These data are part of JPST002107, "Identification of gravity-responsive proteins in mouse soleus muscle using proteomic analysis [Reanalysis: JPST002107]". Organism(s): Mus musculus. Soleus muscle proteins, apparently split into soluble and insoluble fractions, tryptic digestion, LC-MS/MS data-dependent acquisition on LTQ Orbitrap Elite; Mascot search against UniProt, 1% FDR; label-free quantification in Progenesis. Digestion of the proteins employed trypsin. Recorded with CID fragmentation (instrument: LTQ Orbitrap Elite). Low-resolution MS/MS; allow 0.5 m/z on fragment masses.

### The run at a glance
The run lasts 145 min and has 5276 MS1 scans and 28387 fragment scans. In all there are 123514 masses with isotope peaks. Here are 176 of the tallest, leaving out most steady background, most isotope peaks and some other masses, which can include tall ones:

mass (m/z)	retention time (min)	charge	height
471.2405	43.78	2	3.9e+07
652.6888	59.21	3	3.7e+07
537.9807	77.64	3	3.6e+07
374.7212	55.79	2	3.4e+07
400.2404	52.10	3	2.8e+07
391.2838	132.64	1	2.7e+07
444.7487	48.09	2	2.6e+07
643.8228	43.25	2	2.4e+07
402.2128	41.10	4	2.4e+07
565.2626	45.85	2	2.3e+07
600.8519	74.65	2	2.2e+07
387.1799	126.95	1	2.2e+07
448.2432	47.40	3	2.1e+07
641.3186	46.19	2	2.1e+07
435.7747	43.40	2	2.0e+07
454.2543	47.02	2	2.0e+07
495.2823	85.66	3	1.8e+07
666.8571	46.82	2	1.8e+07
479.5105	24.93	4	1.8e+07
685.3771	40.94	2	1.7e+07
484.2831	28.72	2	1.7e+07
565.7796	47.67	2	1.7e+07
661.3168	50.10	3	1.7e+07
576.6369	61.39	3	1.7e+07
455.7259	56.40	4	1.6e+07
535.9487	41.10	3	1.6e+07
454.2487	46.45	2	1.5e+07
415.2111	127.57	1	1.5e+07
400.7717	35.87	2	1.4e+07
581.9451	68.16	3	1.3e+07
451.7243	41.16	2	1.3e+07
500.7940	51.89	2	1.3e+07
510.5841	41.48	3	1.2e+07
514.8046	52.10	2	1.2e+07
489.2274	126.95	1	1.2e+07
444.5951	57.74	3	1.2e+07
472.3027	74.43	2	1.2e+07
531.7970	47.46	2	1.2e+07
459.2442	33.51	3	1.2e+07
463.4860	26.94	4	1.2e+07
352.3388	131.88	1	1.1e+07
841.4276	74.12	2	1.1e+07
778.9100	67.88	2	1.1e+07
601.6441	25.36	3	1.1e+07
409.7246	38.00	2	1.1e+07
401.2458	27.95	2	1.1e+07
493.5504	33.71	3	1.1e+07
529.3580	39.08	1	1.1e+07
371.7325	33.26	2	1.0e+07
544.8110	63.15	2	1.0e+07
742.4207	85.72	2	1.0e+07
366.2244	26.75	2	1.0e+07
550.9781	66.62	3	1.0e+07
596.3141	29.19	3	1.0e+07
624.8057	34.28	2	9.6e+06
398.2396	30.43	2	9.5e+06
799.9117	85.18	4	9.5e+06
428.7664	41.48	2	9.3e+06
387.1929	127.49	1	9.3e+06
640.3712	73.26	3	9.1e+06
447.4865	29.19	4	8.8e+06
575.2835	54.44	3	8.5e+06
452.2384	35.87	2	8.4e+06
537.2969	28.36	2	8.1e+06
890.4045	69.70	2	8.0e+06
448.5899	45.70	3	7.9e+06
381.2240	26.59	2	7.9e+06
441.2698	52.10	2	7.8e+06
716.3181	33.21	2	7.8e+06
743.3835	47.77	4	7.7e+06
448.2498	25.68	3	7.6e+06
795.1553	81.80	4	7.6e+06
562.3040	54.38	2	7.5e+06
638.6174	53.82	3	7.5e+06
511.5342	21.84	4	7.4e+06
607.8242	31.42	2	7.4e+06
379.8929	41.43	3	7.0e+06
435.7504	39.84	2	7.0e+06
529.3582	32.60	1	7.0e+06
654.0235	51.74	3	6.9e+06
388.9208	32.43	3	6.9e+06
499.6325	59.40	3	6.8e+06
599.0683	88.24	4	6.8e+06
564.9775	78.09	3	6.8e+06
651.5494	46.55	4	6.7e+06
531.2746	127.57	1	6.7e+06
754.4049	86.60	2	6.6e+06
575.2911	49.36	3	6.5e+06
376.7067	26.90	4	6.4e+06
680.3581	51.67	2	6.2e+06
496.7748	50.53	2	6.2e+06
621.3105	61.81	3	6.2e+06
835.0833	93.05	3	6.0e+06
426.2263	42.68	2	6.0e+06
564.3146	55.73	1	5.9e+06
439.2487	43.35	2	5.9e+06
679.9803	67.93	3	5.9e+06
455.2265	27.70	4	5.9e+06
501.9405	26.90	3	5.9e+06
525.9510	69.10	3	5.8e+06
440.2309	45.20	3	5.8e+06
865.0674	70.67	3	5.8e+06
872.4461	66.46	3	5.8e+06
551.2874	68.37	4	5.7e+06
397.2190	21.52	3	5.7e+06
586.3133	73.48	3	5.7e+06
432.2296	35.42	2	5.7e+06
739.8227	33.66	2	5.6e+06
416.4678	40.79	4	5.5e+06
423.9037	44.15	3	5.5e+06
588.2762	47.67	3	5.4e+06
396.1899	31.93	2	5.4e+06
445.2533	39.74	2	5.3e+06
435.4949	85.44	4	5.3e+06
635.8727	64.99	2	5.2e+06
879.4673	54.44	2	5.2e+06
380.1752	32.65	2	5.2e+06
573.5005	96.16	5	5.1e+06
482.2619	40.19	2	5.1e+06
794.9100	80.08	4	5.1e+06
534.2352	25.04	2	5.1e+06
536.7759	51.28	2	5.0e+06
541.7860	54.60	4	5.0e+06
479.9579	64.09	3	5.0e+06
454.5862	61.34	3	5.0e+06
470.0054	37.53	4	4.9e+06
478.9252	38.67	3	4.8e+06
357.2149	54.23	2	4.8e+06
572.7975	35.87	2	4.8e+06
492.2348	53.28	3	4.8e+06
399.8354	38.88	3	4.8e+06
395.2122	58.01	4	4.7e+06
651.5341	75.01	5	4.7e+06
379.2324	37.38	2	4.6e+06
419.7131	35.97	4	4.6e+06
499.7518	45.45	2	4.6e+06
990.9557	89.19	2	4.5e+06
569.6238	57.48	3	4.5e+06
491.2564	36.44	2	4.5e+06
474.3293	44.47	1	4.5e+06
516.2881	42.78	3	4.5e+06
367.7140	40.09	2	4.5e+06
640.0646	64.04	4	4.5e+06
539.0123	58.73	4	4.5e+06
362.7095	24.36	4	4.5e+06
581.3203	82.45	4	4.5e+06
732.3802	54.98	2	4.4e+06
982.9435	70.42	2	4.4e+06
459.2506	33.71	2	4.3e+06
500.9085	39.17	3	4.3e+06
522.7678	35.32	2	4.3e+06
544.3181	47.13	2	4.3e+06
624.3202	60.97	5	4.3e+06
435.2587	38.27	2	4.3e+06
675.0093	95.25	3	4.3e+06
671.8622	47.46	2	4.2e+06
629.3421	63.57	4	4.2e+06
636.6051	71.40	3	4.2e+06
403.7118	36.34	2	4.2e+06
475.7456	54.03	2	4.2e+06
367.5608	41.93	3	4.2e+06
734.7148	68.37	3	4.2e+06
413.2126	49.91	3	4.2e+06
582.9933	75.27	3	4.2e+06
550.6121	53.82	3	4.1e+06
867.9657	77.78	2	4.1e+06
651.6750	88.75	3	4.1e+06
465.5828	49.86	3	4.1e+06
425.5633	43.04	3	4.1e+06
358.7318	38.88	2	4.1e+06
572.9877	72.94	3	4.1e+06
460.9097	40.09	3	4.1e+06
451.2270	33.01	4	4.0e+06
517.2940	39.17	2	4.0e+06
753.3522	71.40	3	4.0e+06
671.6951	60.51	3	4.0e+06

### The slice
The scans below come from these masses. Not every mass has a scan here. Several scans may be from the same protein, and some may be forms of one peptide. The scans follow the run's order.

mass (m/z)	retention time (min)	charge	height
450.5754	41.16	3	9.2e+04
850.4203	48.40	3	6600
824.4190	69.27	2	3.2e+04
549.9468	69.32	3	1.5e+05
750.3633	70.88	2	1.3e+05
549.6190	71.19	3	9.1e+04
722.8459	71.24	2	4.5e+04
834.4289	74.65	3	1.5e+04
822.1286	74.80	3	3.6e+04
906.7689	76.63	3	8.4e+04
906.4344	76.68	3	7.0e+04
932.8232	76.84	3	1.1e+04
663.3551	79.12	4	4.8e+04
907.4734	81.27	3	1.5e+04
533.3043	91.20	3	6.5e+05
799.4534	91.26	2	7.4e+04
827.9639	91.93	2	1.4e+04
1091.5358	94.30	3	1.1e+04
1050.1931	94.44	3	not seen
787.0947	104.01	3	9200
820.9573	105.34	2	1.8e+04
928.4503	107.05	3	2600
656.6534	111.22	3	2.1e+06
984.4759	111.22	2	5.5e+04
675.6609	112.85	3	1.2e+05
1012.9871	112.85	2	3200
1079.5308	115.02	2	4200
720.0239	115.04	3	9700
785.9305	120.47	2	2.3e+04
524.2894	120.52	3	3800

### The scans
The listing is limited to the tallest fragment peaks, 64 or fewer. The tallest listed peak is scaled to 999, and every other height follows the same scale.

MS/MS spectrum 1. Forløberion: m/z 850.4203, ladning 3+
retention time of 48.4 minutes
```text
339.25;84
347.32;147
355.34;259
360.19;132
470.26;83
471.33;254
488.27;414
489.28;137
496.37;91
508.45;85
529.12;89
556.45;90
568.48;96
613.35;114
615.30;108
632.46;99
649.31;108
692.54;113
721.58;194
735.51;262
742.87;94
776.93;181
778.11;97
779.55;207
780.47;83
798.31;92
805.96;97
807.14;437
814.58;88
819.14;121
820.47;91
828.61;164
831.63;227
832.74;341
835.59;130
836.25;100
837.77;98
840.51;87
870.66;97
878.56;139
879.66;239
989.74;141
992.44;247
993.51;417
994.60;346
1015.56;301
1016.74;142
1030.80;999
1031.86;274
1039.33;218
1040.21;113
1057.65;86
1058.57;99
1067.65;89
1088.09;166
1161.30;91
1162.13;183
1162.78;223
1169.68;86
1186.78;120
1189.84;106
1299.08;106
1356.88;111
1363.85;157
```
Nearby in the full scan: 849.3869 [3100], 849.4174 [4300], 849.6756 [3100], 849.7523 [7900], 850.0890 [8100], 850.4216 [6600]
Hits:
* KPFDPENTKQAEFHVDESTTVK selected as M+2 (90%)
Source protein: Alpha-1-antitrypsin 1-5 (Serpina1e, Q00898)
Assigned peaks: 347.32 = y3, 355.34 = b3-H2O, 470.26 = b4-H2O, 471.33 = b4-NH3, 488.27 = b4, 489.28 = b4 13C, 508.45 = y9^2, 779.55 = y7, 780.47 = y7 13C, 807.14 = y21^3, 828.61 = b7, 835.59 = b14^2, 878.56 = y8, 1015.56 = y9, 1016.74 = y9 13C, 1030.80 = y18^2, 1057.65 = b9, 1088.09 = y19^2, 1162.78 = y10

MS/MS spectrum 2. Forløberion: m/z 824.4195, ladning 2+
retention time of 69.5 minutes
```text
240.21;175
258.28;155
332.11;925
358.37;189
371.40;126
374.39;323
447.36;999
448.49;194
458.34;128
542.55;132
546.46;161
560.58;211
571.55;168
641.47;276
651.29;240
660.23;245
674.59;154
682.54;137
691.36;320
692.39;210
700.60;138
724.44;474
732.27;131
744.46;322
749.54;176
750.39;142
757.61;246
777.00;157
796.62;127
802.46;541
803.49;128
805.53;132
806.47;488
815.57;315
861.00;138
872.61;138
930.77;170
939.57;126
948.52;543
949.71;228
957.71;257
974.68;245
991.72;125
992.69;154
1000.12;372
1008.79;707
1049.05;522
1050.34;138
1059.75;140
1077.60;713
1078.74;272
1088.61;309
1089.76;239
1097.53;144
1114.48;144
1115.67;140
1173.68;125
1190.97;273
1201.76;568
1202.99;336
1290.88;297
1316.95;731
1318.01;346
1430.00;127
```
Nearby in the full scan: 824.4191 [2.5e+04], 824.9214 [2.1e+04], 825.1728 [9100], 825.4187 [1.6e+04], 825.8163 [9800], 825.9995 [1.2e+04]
Hits:
* SIEQLEKEMLN[Deamidated]GQK (98%)
Source protein: Glycerol-3-phosphate dehydrogenase [NAD(+)], cytoplasmic (Gpd1, P13707)
Assigned peaks: 258.28 = y2-NH3, 332.11 = y3, 447.36 = y4, 448.49 = y4 13C, 458.34 = b4, 560.58 = y5, 571.55 = b5, 660.23 = y11^2, 682.54 = b6-H2O, 691.36 = y6, 700.60 = b6, 724.44 = y12^2, 815.57 = p-H2O^2, 939.57 = b8-H2O, 948.52 = y8, 949.71 = y8 13C, 957.71 = b8, 1077.60 = y9, 1078.74 = y9 13C, 1088.61 = b9, 1089.76 = b9 13C, 1173.68 = y10-NH3 or a10, 1201.76 = b10, 1316.95 = b11, 1318.01 = b11 13C

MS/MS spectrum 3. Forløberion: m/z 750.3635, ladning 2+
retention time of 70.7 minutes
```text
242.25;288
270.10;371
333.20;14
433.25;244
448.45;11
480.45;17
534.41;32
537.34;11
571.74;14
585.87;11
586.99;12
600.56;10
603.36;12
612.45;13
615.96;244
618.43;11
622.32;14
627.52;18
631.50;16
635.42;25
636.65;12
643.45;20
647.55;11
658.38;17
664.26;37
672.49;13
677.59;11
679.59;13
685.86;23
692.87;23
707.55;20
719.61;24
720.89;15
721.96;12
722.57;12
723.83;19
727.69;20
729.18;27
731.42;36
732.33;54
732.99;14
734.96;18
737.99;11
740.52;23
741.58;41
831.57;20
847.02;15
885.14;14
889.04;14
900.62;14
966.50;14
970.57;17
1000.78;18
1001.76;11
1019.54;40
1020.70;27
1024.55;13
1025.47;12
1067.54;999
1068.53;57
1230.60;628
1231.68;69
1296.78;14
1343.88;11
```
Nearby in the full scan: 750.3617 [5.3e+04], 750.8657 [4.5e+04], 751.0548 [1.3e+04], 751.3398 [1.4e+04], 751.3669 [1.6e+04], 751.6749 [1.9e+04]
Hits:
* [Carbamidomethyl]-VLYPNDNFFEGK (80%)
* something else (20%)
Source protein: Glycogen phosphorylase, muscle form (Pygm, Q9WUB3) (or a close relative), if the peptide is right
Assigned peaks: 242.25 = a2, 270.10 = b2, 433.25 = b3, 534.41 = y9^2, 615.96 = y10^2, 731.42 = a6, 1067.54 = y9, 1068.53 = y9 13C, 1230.60 = y10, 1231.68 = y10 13C

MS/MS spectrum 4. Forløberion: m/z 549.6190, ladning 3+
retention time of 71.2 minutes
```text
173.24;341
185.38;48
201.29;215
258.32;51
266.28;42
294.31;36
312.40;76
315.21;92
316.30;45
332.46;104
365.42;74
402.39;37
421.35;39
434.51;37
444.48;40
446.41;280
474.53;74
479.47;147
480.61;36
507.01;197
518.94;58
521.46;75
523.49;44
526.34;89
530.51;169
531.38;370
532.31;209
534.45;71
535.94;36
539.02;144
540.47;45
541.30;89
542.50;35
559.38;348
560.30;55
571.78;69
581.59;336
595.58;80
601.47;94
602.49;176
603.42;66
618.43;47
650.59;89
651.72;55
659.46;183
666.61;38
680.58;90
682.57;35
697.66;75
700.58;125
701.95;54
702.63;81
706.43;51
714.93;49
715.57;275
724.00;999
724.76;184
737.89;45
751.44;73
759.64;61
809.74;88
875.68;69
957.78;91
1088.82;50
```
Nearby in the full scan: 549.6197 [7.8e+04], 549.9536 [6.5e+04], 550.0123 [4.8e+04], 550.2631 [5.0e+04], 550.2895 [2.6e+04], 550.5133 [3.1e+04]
Against scan 2, this peptide measures about 0.99 Da lighter. The peaks in common include that scan's b6, b8, b9, y3 and y12^2.
Hits:
* SIEQLEKEMLNGQK (99%)
Source protein: Glycerol-3-phosphate dehydrogenase [NAD(+)], cytoplasmic (Gpd1, P13707)
Assigned peaks: 173.24 = a2, 201.29 = b2, 258.32 = y2-NH3, 312.40 = b3-H2O, 315.21 = y3-NH3, 332.46 = y3, 446.41 = y4, 474.53 = y8^2, 479.47 = b8^2, 539.02 = y9^2, 559.38 = y5, 560.30 = y5 13C, 595.58 = y10^2, 601.47 = b10^2, 659.46 = y11^2, 682.57 = b6-H2O, 700.58 = b6, 724.00 = y12^2, 957.78 = b8, 1088.82 = b9

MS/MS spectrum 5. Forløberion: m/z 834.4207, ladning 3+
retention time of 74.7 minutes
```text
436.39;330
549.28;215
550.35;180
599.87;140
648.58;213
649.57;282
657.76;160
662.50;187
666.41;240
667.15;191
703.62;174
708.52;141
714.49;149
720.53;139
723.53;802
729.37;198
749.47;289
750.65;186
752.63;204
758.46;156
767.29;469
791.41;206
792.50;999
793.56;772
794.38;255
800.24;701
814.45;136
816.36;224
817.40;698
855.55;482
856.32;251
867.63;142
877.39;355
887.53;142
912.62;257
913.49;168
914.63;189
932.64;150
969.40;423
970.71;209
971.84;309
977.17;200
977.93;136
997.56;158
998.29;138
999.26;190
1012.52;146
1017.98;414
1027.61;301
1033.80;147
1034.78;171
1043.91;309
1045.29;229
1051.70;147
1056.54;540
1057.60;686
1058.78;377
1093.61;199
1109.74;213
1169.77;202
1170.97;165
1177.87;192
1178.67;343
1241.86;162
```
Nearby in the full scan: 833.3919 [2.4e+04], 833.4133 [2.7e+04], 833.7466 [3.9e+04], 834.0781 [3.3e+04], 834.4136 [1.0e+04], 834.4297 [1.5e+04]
Hits:
* SGRPSPPIPQEN[Deamidated]AISGYSLLTC[Carbamidomethyl]R (65%)
* SGRPSPPIPQ[Deamidated]ENAISGYSLLTC[Carbamidomethyl]R (20%)
Source protein: Plasma kallikrein (Klkb1, P26262)
Assigned peaks for the leading candidate: 436.39 = y3, 549.28 = y4, 662.50 = y5, 667.15 = b13^2, 723.53 = b14^2, 749.47 = y6, 767.29 = b15^2, 792.50 = b8, 855.55 = y15^2, 877.39 = b17^2, 912.62 = y7, 913.49 = y7 13C, 969.40 = y8, 977.17 = b19^2, 1033.80 = b20^2, 1056.54 = y9, 1169.77 = y10

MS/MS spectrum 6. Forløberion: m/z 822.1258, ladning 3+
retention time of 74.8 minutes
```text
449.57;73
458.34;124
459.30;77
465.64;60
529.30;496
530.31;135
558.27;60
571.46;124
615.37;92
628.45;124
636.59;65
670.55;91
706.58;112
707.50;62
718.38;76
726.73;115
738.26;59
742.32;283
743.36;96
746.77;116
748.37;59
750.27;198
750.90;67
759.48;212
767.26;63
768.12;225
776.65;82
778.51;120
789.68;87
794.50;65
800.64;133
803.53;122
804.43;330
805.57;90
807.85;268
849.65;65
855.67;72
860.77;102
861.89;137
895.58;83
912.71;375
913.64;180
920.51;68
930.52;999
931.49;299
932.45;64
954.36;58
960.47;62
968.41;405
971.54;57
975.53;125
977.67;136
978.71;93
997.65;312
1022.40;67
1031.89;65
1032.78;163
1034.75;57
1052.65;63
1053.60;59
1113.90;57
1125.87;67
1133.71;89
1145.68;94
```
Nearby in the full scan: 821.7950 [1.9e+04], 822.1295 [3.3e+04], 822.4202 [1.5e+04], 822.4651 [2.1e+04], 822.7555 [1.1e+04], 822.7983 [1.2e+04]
Hits:
* ESLSGQ[Deamidated]AAARPLVATVGLNVPASVR (50%)
* ESLSGQAAAR[Deamidated]PLVATVGLNVPASVR (20%)
* ESLSGQAAARPLVATVGLNVPASVR selected as M+1 (10%)
* something else (20%)
Source protein: Cytochrome b-c1 complex subunit Rieske, mitochondrial (Uqcrfs1, Q9CR68), if the peptide is right
Assigned peaks for the leading candidate: 529.30 = y5, 530.31 = y5 13C, 628.45 = y6, 742.32 = y7, 743.36 = y7 13C, 750.27 = y23^3, 768.12 = b16-H2O^2, 855.67 = y8, 860.77 = y17^2, 861.89 = b18^2, 912.71 = y9, 913.64 = y9 13C, 968.41 = b20^2, 1145.68 = b24^2

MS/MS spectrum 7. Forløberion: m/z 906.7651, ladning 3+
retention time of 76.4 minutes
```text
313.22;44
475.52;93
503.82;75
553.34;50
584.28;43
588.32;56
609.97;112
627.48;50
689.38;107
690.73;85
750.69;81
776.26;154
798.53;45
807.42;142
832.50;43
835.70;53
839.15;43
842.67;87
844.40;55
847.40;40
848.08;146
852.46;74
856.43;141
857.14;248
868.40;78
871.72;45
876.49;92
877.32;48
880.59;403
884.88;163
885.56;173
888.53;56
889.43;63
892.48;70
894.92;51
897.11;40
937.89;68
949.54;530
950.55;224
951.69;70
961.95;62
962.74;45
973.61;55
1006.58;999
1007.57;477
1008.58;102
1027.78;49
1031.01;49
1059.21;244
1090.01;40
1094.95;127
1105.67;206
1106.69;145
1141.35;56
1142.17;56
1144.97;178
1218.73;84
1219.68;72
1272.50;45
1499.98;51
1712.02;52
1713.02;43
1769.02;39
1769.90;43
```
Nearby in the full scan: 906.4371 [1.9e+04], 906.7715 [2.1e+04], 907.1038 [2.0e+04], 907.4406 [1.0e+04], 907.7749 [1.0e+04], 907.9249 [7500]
Hits:
* AKVTGDEWGDN[Deamidated]YYLVGPYTEQGVR (60%)
* AKVTGDEWGDNYYLVGPYTEQGVR selected as M+1 (5%)
* something else (35%)
Source protein: Glycogen [starch] synthase, muscle (Gys1, Q9Z1E4), if the peptide is right
Assigned peaks for the leading candidate: 313.22 = y3-H2O, 475.52 = y8^2, 503.82 = y9^2, 553.34 = y10^2, 588.32 = y5, 609.97 = y11^2, 689.38 = y6, 750.69 = b13^2, 798.53 = b14-H2O^2, 807.42 = b14^2, 848.08 = b15-H2O^2, 852.46 = y7, 857.14 = b15^2, 876.49 = b16-H2O^2, 885.56 = b16^2, 949.54 = y8, 950.55 = y8 13C, 1006.58 = y9, 1007.57 = y9 13C, 1105.67 = y10, 1106.69 = y10 13C, 1218.73 = y11, 1219.68 = y11 13C, 1769.90 = b16

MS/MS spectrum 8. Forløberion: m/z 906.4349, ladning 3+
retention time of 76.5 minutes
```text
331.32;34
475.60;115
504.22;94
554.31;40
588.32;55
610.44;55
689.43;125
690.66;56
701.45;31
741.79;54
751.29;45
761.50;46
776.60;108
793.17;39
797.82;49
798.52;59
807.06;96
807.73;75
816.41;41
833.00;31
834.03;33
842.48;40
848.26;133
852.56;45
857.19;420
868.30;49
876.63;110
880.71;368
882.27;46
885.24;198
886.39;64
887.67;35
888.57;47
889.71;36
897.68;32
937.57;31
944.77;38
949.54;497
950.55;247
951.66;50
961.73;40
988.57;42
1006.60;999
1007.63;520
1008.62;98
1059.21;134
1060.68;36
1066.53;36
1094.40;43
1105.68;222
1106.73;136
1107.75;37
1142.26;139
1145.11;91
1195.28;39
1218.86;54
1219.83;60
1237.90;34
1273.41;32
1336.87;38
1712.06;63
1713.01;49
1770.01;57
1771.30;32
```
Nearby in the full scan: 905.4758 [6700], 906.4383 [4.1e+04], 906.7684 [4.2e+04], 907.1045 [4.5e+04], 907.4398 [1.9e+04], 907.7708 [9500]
Hits:
* AKVTGDEWGDNYYLVGPYTEQGVR (99%)
Source protein: Glycogen [starch] synthase, muscle (Gys1, Q9Z1E4)
Assigned peaks: 331.32 = y3, 475.60 = y8^2, 504.22 = y9^2, 554.31 = b6-H2O, 588.32 = y5, 689.43 = y6, 701.45 = b7, 807.06 = b14^2, 848.26 = b15-NH3^2, 852.56 = y7, 885.24 = b16^2, 949.54 = y8, 950.55 = y8 13C, 988.57 = y9-H2O, 1006.60 = y9, 1007.63 = y9 13C, 1105.68 = y10, 1106.73 = y10 13C, 1218.86 = y11

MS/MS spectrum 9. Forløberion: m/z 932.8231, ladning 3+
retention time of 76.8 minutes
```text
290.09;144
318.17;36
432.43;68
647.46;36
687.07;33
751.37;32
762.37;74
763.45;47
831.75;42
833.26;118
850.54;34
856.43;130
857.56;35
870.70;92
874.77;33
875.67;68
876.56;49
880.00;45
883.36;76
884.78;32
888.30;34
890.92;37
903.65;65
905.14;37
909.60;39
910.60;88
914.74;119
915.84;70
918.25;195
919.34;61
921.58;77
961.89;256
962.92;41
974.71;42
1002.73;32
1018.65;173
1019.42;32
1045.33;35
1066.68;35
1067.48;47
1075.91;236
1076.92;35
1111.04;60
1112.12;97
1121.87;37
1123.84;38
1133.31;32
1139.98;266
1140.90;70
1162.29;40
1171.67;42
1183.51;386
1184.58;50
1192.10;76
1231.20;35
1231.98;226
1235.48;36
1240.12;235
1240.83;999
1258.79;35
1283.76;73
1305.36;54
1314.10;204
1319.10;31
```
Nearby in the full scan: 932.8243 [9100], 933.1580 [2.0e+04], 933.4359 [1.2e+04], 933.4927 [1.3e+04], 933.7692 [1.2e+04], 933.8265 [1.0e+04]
Hits:
* [Carbamidomethyl]-IFNSGADLSGITEENAPLKLSQAVHK (85%)
* something else (15%)
Source protein: Alpha-1-antitrypsin 1-5 (Serpina1e, Q00898)
Assigned peaks: 318.17 = b2, 432.43 = b3, 647.46 = b6, 762.37 = b7, 763.45 = b7 13C, 833.26 = y15^2, 875.67 = b8, 876.56 = b8 13C, 910.60 = y8, 918.25 = y17^2, 961.89 = y18^2, 1075.91 = y20^2, 1139.98 = y22^2, 1183.51 = y23^2, 1240.12 = y24^2, 1314.10 = y25^2

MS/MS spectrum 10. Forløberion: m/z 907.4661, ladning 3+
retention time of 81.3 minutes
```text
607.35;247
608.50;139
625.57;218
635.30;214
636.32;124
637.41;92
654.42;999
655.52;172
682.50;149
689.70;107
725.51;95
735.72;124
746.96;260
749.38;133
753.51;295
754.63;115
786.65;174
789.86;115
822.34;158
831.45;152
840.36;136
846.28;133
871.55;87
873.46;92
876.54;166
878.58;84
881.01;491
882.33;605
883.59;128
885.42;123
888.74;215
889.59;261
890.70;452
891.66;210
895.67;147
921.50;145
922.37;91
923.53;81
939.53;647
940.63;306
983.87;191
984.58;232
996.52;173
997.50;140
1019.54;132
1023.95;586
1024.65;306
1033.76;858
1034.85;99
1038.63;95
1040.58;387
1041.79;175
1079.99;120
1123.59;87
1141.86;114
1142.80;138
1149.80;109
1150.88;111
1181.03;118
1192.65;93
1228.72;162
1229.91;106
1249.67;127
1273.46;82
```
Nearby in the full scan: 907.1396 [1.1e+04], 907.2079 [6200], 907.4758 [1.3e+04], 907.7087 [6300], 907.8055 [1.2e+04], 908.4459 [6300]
Hits:
* KTFSHELSDFGLESTTGEVPVVAIR selected as M+1 (80%)
* something else (20%)
Source protein: Protein disulfide-isomerase A3 (Pdia3, P27773), if the peptide is right
Assigned peaks: 654.42 = y6, 655.52 = y6 13C, 753.51 = y7, 754.63 = y7 13C, 789.86 = b14^2, 840.36 = b15^2, 890.70 = b16^2, 895.67 = y17^2, 921.50 = y9-H2O, 922.37 = y9-H2O 13C, 939.53 = y9, 940.63 = y9 13C, 983.87 = b18^2, 1024.65 = b19-H2O^2, 1033.76 = b19^2, 1040.58 = y10, 1123.59 = y11-H2O, 1181.03 = b22^2, 1228.72 = y12, 1229.91 = y12 13C

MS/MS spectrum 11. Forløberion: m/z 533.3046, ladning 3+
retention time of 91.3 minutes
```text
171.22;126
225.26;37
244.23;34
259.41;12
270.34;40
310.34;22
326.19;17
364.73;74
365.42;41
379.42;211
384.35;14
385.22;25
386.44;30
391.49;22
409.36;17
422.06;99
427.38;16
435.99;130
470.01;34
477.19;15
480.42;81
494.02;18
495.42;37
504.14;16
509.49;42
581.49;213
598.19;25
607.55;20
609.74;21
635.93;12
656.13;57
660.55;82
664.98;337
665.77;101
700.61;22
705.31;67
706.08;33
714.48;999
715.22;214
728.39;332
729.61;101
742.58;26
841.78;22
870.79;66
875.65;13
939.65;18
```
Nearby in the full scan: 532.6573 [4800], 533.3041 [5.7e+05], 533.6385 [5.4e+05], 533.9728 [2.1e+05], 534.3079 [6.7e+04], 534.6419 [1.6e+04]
Hits:
* GLVDKFPLFTAVYK (99%)
Source protein: Glycerol-3-phosphate dehydrogenase [NAD(+)], cytoplasmic (Gpd1, P13707)
Assigned peaks: 171.22 = b2, 270.34 = b3, 310.34 = y2, 379.42 = b7^2, 385.22 = b4, 409.36 = y3, 435.99 = b8^2, 470.01 = y8^2, 480.42 = y4, 495.42 = b5-H2O, 509.49 = b9^2, 581.49 = y5, 607.55 = y10^2, 656.13 = y11-H2O^2, 660.55 = b6, 664.98 = y11^2, 714.48 = y12^2, 728.39 = y6, 870.79 = b8

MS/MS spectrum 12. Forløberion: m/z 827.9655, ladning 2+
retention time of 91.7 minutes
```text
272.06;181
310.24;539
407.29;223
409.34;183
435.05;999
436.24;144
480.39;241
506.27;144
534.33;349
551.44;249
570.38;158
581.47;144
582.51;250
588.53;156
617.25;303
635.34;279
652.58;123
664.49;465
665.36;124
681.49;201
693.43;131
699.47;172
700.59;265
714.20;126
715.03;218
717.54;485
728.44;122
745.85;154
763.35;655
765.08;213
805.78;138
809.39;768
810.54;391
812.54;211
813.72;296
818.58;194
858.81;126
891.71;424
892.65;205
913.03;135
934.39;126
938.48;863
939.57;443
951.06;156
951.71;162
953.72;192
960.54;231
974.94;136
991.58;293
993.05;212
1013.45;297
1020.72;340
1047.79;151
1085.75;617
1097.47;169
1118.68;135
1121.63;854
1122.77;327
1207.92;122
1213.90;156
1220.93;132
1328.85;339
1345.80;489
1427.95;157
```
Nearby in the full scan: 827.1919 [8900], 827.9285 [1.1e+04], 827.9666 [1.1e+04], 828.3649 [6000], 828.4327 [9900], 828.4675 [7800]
Relative to scan 11, this peptide measures about 57.02 Da heavier. The peaks in common include scan 11's y2, y3, y4, y5 and y6. Moved by the same mass: that scan's b6 to 717.54.
Hits:
* [Carbamidomethyl]-GLVDKFPLFTAVYK (60%)
* something else (40%)
Source protein: Glycerol-3-phosphate dehydrogenase [NAD(+)], cytoplasmic (Gpd1, P13707), if the peptide is right
Assigned peaks: 310.24 = y2, 409.34 = y3, 480.39 = y4, 570.38 = b5, 581.47 = y5, 588.53 = b10^2, 699.47 = b6-H2O, 700.59 = b6-NH3, 717.54 = b6, 728.44 = y6, 938.48 = y8, 939.57 = y8 13C, 1085.75 = y9, 1213.90 = y10, 1328.85 = y11, 1345.80 = b12, 1427.95 = y12

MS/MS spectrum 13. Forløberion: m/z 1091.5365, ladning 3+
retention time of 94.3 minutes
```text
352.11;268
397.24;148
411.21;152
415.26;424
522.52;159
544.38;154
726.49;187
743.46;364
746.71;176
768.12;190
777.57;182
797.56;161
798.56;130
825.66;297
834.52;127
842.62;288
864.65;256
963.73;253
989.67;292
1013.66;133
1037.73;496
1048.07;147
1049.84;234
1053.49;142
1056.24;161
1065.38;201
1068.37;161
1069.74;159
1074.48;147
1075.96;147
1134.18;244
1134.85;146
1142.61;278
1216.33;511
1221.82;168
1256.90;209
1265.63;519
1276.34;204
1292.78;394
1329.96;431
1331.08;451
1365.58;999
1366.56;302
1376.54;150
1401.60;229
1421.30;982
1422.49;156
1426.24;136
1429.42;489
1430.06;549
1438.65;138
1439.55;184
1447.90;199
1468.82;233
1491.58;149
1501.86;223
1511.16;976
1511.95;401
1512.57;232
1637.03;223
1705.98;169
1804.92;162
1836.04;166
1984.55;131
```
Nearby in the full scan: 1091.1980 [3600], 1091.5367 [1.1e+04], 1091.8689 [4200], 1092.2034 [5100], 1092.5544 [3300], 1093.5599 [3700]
Hits:
* NHYQAEVFSVN[Deamidated]FAESEEAKKVINDFVEK (60%)
* NHYQAEVFSVNFAESEEAKKVIN[Deamidated]DFVEK (10%)
* something else (30%)
Source protein: Alpha-1-antitrypsin 1-5 (Serpina1e, Q00898) (or a close relative), if the peptide is right
Assigned peaks for the leading candidate: 397.24 = b3-H2O, 415.26 = b3, 522.52 = y4, 726.49 = b6-NH3, 743.46 = b6, 842.62 = b7, 864.65 = y7, 963.73 = y8, 989.67 = b8, 1049.84 = y18^2, 1142.61 = y20^2, 1216.33 = y21^2, 1256.90 = y22-H2O^2, 1265.63 = y22^2, 1365.58 = y24^2, 1376.54 = b24^2, 1430.06 = y25^2, 1511.16 = y26^2, 1836.04 = y16

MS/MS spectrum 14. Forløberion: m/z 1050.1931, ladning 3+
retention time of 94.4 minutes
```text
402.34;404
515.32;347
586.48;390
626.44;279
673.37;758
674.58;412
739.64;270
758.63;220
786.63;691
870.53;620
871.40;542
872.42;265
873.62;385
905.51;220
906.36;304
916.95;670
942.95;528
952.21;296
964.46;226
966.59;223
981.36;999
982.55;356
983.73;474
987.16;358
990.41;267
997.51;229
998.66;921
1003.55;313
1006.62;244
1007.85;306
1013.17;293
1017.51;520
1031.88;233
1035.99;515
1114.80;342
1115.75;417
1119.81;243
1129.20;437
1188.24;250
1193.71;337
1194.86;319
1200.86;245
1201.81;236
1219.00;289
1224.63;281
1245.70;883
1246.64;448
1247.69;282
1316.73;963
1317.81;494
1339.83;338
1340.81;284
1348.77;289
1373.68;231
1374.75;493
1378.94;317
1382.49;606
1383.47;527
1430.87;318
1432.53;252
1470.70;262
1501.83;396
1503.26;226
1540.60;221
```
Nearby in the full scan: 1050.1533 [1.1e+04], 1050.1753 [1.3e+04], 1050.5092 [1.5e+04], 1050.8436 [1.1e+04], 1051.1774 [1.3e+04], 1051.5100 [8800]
Hits:
* IQAQISSGMTNNASLLQNYLKTWDMYR selected as M+2 (45%)
* something else (55%)
Source protein: Dynein axonemal heavy chain 2 (Dnah2, P0C6F1), if the peptide is right
Assigned peaks: 870.53 = b17-H2O^2, 1017.51 = b10, 1245.70 = b12, 1246.64 = b12 13C, 1316.73 = b13, 1317.81 = b13 13C, 1339.83 = b24^2

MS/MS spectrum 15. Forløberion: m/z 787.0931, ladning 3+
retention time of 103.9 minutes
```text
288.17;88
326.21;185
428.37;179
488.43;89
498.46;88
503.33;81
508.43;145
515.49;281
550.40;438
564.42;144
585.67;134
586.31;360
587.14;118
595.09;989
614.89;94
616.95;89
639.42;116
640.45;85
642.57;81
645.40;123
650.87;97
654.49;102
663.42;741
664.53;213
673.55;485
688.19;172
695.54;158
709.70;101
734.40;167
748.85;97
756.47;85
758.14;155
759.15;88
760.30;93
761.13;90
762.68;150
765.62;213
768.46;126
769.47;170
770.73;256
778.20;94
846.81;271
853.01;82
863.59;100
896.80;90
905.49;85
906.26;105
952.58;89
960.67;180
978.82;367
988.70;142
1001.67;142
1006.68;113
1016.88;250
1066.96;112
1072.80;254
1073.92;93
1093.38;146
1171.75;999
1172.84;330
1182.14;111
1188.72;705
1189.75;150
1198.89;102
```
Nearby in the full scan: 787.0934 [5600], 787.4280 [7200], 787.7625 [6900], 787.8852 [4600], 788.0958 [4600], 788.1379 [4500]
Hits:
* LSAIMEKGELVPLDTVLDM[Oxidation]LR (99%)
Source protein: Adenylate kinase isoenzyme 1 (Ak1, Q9R0Y5)
Assigned peaks: 288.17 = y2, 488.43 = a5, 550.40 = y4, 586.31 = b11^2, 595.09 = y10^2, 645.40 = b6, 663.42 = y5, 664.53 = y5 13C, 756.47 = b7-NH3 or y13-H2O^2, 765.62 = y13^2, 863.59 = y7, 896.80 = b17-H2O^2, 1072.80 = b10, 1073.92 = b10 13C, 1093.38 = b20^2, 1171.75 = b11, 1172.84 = b11 13C, 1188.72 = y10, 1189.75 = y10 13C

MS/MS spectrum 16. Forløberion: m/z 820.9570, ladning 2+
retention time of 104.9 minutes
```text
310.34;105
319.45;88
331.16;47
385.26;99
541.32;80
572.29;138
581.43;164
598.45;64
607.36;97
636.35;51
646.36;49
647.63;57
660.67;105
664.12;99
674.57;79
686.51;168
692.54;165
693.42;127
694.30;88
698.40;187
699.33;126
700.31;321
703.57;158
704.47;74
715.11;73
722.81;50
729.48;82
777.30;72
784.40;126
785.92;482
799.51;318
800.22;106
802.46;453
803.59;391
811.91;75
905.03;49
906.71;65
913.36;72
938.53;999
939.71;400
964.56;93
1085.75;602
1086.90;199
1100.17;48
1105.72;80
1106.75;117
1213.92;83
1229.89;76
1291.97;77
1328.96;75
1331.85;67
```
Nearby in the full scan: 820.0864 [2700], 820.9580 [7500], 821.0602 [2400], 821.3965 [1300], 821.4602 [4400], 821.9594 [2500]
Compared with scan 11, this peptide measures about 43.01 Da heavier. The peaks in common include that scan's y2, y5 and y10^2. Moved by the same mass: scan 11's b6 to 703.57.
Hits:
* [Carbamyl]-GLVDKFPLFTAVYK (75%)
* GLVDK[Carbamyl]FPLFTAVYK (5%)
* something else (20%)
Source protein: Glycerol-3-phosphate dehydrogenase [NAD(+)], cytoplasmic (Gpd1, P13707), if the peptide is right
Assigned peaks for the leading candidate: 310.34 = y2, 581.43 = y5, 598.45 = y10-H2O^2, 607.36 = y10^2, 686.51 = b6-NH3, 703.57 = b6, 704.47 = b6 13C, 811.91 = p-H2O^2, 938.53 = y8, 939.71 = y8 13C, 1085.75 = y9, 1086.90 = y9 13C, 1213.92 = y10, 1328.96 = y11, 1331.85 = b12

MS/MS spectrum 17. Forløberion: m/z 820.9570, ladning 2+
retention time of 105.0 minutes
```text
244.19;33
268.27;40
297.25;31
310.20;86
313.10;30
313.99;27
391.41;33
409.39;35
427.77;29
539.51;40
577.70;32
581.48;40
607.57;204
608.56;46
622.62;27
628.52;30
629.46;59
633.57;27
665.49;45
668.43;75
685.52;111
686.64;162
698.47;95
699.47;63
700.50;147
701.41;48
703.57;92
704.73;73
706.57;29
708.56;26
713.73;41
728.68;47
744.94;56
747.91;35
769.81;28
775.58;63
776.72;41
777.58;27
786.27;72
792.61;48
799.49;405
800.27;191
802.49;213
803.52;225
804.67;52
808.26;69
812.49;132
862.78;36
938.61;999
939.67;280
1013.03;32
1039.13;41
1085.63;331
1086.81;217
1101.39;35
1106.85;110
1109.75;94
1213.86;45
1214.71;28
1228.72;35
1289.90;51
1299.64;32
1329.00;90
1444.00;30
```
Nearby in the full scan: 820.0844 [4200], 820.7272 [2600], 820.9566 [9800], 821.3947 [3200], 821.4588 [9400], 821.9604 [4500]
Hits: no peptide assigned

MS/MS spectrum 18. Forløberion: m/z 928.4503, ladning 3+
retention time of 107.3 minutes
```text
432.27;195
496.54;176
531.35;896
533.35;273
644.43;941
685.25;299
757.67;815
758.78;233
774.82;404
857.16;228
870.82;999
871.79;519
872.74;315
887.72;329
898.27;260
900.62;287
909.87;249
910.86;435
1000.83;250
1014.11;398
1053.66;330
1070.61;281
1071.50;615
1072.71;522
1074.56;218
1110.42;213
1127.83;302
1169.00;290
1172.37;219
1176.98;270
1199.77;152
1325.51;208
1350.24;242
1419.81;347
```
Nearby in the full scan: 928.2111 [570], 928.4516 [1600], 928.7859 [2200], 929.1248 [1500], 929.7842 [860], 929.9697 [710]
Hits:
* DC[Carbamidomethyl]VGPEVENAC[Carbamidomethyl]AN[Deamidated]PAAGTVILLENLR (20%)
* DC[Carbamidomethyl]VGPEVEN[Deamidated]AC[Carbamidomethyl]ANPAAGTVILLENLR (10%)
* something else (70%)
Source protein: Phosphoglycerate kinase 1 (Pgk1, P09411), if the peptide is right
Assigned peaks for the leading candidate: 432.27 = b4, 531.35 = y4, 644.43 = y5, 757.67 = y6, 758.78 = y6 13C, 857.16 = y16^2, 870.82 = y7, 871.79 = y7 13C, 1014.11 = y19^2 or b20^2, 1070.61 = b21^2 or y9, 1071.50 = b10, 1127.83 = y10, 1176.98 = y22^2

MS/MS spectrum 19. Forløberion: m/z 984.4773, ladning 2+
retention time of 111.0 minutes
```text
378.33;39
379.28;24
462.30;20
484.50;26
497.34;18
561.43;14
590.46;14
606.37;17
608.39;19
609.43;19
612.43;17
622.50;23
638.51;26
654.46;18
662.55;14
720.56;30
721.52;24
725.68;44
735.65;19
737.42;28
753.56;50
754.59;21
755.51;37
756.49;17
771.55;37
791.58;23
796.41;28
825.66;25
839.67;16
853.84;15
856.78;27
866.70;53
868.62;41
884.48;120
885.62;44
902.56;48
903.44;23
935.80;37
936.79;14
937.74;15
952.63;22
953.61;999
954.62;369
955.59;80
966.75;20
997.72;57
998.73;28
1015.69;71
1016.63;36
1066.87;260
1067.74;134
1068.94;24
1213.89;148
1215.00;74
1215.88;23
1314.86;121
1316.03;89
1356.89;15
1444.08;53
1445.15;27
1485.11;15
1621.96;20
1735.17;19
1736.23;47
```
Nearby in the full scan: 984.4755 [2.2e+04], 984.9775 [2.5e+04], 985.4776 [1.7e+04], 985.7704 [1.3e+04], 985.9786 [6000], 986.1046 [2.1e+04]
Hits:
* MMDFETFLPMLQHISK (99%)
Source protein: Myosin light chain 3 (Myl3, P09542)
Assigned peaks: 378.33 = b3, 484.50 = y4, 654.46 = b5, 725.68 = y6, 737.42 = b6-H2O, 755.51 = b6, 756.49 = b6 13C, 796.41 = y13^2, 856.78 = y7, 884.48 = b7-H2O, 885.62 = b7-H2O 13C, 902.56 = b7, 903.44 = b7 13C, 935.80 = y8-H2O, 953.61 = y8, 954.62 = y8 13C, 997.72 = b8-H2O, 998.73 = b8-H2O 13C, 1015.69 = b8, 1016.63 = b8 13C, 1066.87 = y9, 1067.74 = y9 13C, 1213.89 = y10, 1215.00 = y10 13C, 1314.86 = y11, 1316.03 = y11 13C, 1356.89 = b11, 1444.08 = y12, 1445.15 = y12 13C, 1621.96 = b13

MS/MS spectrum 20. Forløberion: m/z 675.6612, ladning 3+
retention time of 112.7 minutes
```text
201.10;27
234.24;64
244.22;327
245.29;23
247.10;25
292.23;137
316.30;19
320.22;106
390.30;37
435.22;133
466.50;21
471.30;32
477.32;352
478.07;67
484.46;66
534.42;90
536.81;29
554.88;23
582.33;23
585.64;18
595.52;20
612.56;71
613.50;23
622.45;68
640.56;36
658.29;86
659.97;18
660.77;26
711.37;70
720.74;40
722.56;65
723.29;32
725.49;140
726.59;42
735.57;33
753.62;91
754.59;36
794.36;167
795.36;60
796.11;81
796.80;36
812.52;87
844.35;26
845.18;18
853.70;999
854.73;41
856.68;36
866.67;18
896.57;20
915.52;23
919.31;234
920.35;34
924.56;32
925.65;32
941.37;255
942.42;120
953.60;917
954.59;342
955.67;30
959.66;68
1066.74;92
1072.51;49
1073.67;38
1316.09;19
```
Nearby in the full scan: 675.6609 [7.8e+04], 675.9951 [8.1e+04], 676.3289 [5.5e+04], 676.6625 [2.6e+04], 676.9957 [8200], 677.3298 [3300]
Against scan 19, this peptide measures about 57.02 Da heavier. Recurring here: scan 19's y4, y6, y7, y8, y9 and y13^2. Shifted by that mass: scan 19's b3 to 435.22, b5 to 711.37, b6 to 812.52, b8 to 1072.51.
Hits:
* [Carbamidomethyl]-MMDFETFLPMLQHISK (85%)
* something else (15%)
Source protein: Myosin light chain 3 (Myl3, P09542)
Assigned peaks: 234.24 = y2, 292.23 = a2, 320.22 = b2, 435.22 = b3, 477.32 = y8^2, 484.46 = y4, 536.81 = b8^2, 582.33 = b4, 612.56 = y5, 613.50 = y5 13C, 658.29 = y11^2, 711.37 = b5, 722.56 = y12^2, 725.49 = y6, 726.59 = y6 13C, 794.36 = b6-H2O, 795.36 = b6-H2O 13C, 796.11 = y13^2, 812.52 = b6, 853.70 = y14^2, 856.68 = y7, 896.57 = b14^2, 919.31 = y15^2, 941.37 = b7-H2O, 942.42 = b7-H2O 13C, 953.60 = y8, 954.59 = y8 13C, 1066.74 = y9, 1072.51 = b8, 1073.67 = b8 13C

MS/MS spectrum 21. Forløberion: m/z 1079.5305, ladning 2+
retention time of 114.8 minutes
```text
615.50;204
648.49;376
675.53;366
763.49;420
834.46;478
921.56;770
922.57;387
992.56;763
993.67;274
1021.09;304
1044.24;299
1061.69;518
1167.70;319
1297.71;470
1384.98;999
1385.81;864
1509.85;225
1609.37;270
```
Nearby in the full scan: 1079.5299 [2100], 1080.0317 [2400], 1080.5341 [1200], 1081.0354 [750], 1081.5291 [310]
Hits:
* NVVSQFVSSMSASADVLAMSK (90%)
Source protein: Cytochrome b-c1 complex subunit Rieske, mitochondrial (Uqcrfs1, Q9CR68)
Assigned peaks: 648.49 = y6, 675.53 = b6, 763.49 = y7, 834.46 = y8, 921.56 = y9, 922.57 = y9 13C, 992.56 = y10, 993.67 = y10 13C, 1297.71 = y13

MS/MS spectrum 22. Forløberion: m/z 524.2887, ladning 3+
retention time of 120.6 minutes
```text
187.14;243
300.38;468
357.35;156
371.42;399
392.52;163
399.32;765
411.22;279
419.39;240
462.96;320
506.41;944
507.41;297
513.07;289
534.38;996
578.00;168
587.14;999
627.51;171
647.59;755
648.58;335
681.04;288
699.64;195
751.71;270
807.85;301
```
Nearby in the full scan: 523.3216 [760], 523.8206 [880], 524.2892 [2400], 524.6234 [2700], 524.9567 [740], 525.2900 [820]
Hits:
* GELVPLDTVLDMLR (90%)
Source protein: Adenylate kinase isoenzyme 1 (Ak1, Q9R0Y5)
Assigned peaks: 187.14 = b2, 300.38 = b3, 399.32 = b4, 419.39 = y3, 462.96 = b9^2, 534.38 = y4, 578.00 = y10-H2O^2, 587.14 = y10^2, 627.51 = y11-H2O^2, 647.59 = y5, 648.58 = y5 13C

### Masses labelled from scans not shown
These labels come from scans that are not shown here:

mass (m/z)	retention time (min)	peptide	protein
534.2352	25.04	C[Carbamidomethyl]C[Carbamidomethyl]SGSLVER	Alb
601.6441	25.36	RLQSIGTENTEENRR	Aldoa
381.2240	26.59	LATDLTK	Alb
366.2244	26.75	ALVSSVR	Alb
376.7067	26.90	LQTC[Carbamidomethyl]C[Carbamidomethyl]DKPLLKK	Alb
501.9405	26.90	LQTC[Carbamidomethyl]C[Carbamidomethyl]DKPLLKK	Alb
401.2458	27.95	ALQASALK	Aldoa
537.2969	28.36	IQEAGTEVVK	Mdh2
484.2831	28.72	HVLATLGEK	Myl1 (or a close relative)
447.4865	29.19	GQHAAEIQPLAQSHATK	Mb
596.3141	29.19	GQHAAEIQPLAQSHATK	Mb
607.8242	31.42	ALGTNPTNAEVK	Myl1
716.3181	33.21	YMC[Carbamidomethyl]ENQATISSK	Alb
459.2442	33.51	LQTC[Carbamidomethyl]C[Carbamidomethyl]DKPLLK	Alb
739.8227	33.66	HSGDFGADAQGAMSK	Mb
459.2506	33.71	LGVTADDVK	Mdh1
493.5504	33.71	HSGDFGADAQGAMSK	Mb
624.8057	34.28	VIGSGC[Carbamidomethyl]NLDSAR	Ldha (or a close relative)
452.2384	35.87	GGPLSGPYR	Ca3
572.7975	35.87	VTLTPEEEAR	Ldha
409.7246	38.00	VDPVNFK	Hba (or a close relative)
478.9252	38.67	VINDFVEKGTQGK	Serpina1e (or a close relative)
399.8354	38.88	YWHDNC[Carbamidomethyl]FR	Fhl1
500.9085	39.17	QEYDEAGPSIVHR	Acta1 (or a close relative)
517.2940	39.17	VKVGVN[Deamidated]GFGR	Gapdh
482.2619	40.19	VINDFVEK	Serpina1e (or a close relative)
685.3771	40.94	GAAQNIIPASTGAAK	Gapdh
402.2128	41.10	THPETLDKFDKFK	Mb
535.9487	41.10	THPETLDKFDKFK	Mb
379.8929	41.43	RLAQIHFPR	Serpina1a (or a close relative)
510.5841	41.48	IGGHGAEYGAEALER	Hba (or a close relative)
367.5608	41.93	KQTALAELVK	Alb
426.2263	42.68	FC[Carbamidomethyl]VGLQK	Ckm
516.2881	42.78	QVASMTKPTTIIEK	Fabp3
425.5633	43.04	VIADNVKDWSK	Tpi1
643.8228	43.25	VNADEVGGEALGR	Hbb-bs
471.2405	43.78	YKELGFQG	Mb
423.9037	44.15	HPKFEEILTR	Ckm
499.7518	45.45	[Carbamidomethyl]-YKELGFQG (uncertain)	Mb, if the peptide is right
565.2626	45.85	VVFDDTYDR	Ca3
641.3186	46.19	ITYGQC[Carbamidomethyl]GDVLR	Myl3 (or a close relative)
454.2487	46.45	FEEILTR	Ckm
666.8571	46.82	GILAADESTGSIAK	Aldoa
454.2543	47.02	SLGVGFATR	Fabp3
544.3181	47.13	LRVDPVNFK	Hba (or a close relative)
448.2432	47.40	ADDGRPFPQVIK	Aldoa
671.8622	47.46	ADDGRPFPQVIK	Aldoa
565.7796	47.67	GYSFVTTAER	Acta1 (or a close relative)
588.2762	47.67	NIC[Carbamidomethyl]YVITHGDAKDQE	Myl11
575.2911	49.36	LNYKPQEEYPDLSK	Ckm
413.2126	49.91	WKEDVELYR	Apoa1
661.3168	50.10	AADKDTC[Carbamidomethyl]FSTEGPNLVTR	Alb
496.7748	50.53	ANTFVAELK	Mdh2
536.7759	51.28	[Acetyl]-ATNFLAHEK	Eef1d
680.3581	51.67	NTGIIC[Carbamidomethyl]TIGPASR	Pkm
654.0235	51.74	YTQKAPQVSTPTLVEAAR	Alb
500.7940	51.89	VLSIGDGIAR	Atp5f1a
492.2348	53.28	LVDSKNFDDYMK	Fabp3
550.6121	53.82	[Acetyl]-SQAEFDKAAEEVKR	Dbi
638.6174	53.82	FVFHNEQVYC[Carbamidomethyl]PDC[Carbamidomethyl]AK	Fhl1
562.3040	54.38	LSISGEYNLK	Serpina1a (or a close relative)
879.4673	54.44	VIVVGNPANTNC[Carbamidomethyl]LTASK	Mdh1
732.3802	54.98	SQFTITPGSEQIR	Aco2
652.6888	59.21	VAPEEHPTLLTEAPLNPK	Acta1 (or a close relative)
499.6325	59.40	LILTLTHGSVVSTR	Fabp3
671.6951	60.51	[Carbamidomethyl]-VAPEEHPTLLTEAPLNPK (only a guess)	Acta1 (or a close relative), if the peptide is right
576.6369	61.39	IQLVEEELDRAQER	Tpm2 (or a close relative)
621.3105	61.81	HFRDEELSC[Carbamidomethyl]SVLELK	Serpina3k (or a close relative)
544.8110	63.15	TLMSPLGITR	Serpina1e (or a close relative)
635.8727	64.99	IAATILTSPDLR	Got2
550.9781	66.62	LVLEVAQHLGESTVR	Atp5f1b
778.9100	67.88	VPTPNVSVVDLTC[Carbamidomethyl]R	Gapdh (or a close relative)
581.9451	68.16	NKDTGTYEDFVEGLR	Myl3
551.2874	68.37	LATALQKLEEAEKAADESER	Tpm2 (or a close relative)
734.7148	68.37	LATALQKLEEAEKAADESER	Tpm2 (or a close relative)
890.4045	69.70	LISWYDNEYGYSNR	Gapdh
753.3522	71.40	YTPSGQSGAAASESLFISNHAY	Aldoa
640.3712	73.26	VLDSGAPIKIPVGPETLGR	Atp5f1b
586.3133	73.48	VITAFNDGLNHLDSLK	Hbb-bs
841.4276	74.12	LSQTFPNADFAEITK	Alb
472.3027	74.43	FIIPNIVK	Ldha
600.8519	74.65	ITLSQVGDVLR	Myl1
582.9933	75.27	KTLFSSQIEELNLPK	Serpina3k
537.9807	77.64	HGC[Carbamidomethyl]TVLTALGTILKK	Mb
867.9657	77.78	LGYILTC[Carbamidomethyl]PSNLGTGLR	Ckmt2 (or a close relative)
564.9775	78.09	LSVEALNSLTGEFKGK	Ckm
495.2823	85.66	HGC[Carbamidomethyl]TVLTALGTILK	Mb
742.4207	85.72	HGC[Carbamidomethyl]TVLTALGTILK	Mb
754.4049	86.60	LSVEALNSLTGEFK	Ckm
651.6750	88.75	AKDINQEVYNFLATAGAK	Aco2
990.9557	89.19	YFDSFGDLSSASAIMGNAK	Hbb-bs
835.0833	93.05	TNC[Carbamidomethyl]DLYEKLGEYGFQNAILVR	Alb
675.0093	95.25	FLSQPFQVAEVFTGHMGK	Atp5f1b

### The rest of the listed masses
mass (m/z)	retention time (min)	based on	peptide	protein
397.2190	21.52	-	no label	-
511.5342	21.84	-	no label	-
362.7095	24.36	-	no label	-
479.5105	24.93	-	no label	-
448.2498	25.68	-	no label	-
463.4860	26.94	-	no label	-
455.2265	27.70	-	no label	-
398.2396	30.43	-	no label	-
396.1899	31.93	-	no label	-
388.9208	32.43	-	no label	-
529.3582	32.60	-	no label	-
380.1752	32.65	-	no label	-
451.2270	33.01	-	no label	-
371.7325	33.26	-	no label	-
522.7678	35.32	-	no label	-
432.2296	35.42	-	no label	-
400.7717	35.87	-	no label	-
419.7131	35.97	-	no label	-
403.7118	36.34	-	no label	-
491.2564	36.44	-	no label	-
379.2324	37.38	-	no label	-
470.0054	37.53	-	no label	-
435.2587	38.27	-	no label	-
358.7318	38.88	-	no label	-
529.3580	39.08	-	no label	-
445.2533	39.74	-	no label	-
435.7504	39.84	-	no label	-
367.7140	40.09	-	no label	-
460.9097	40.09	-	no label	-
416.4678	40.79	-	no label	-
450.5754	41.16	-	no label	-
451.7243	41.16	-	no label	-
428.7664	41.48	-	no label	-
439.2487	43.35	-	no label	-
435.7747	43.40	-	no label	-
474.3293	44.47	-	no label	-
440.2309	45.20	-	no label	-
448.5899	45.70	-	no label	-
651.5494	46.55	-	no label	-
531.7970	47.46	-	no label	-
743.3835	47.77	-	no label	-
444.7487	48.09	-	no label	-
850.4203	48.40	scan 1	KPFDPENTKQAEFHVDESTTVK selected as M+2	Serpina1e
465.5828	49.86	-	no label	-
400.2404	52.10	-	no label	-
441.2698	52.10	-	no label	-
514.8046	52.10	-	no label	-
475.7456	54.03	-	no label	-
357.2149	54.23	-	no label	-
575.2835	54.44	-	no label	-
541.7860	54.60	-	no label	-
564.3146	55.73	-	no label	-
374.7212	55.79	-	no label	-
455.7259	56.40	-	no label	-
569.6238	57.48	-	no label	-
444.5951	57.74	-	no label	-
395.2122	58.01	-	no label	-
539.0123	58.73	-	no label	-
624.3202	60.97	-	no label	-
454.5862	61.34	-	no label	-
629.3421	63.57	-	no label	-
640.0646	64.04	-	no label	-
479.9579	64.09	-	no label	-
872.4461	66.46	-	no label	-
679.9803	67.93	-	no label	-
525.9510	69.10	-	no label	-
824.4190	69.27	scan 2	SIEQLEKEMLN[Deamidated]GQK	Gpd1
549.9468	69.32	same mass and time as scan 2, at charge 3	SIEQLEKEMLN[Deamidated]GQK	Gpd1
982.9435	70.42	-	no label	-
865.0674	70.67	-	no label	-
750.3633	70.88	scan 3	[Carbamidomethyl]-VLYPNDNFFEGK (uncertain)	Pygm (or a close relative), if the peptide is right
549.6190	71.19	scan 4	SIEQLEKEMLNGQK	Gpd1
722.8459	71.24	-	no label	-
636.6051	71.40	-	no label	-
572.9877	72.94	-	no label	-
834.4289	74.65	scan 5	SGRPSPPIPQEN[Deamidated]AISGYSLLTC[Carbamidomethyl]R (site uncertain)	Klkb1
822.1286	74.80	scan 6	ESLSGQ[Deamidated]AAARPLVATVGLNVPASVR (uncertain)	Uqcrfs1, if the peptide is right
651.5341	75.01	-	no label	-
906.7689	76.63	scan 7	AKVTGDEWGDN[Deamidated]YYLVGPYTEQGVR (uncertain)	Gys1, if the peptide is right
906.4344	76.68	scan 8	AKVTGDEWGDNYYLVGPYTEQGVR	Gys1
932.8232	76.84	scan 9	[Carbamidomethyl]-IFNSGADLSGITEENAPLKLSQAVHK	Serpina1e
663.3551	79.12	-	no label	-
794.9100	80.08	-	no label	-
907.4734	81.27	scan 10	KTFSHELSDFGLESTTGEVPVVAIR selected as M+1 (uncertain)	Pdia3, if the peptide is right
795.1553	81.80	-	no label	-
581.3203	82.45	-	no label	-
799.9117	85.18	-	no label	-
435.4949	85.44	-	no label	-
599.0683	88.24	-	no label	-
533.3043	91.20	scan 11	GLVDKFPLFTAVYK	Gpd1
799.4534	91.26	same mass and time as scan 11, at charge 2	GLVDKFPLFTAVYK	Gpd1
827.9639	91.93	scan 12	[Carbamidomethyl]-GLVDKFPLFTAVYK (uncertain)	Gpd1, if the peptide is right
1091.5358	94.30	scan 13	NHYQAEVFSVN[Deamidated]FAESEEAKKVINDFVEK (uncertain)	Serpina1e (or a close relative), if the peptide is right
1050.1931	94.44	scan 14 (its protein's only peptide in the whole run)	IQAQISSGMTNNASLLQNYLKTWDMYR selected as M+2 (only a guess)	Dnah2, if the peptide is right (rests on one peptide)
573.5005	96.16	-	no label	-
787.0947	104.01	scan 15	LSAIMEKGELVPLDTVLDM[Oxidation]LR	Ak1
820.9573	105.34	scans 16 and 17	[Carbamyl]-GLVDKFPLFTAVYK (uncertain)	Gpd1, if the peptide is right
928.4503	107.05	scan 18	DC[Carbamidomethyl]VGPEVENAC[Carbamidomethyl]AN[Deamidated]PAAGTVILLENLR (only a guess)	Pgk1, if the peptide is right
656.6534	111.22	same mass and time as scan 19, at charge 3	MMDFETFLPMLQHISK	Myl3
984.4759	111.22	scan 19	MMDFETFLPMLQHISK	Myl3
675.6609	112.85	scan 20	[Carbamidomethyl]-MMDFETFLPMLQHISK	Myl3
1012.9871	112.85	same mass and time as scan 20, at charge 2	[Carbamidomethyl]-MMDFETFLPMLQHISK	Myl3
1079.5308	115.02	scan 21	NVVSQFVSSMSASADVLAMSK	Uqcrfs1
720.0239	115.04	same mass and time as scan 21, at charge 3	NVVSQFVSSMSASADVLAMSK	Uqcrfs1
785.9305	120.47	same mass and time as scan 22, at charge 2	GELVPLDTVLDMLR	Ak1
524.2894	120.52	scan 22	GELVPLDTVLDMLR	Ak1
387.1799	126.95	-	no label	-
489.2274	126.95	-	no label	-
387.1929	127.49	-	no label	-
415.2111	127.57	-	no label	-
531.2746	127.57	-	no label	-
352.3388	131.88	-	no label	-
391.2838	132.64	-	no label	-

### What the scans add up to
- Scans 1 and 9: 2 peptides of Alpha-1-antitrypsin 1-5 (Serpina1e, Q00898). These scans cover residues 214-235 and 329-354 of its 413 residues. Scan 13 may belong here too.
- Scans 2, 4 and 11: 2 peptides of Glycerol-3-phosphate dehydrogenase [NAD(+)], cytoplasmic (Gpd1, P13707). These scans cover residues 283-296 and 314-327 of its 349 residues. Scans 12 and 16 may belong here too.
- Scans 15 and 22: 2 peptides of Adenylate kinase isoenzyme 1 (Ak1, Q9R0Y5). These scans cover residues 57-77 of its 194 residues.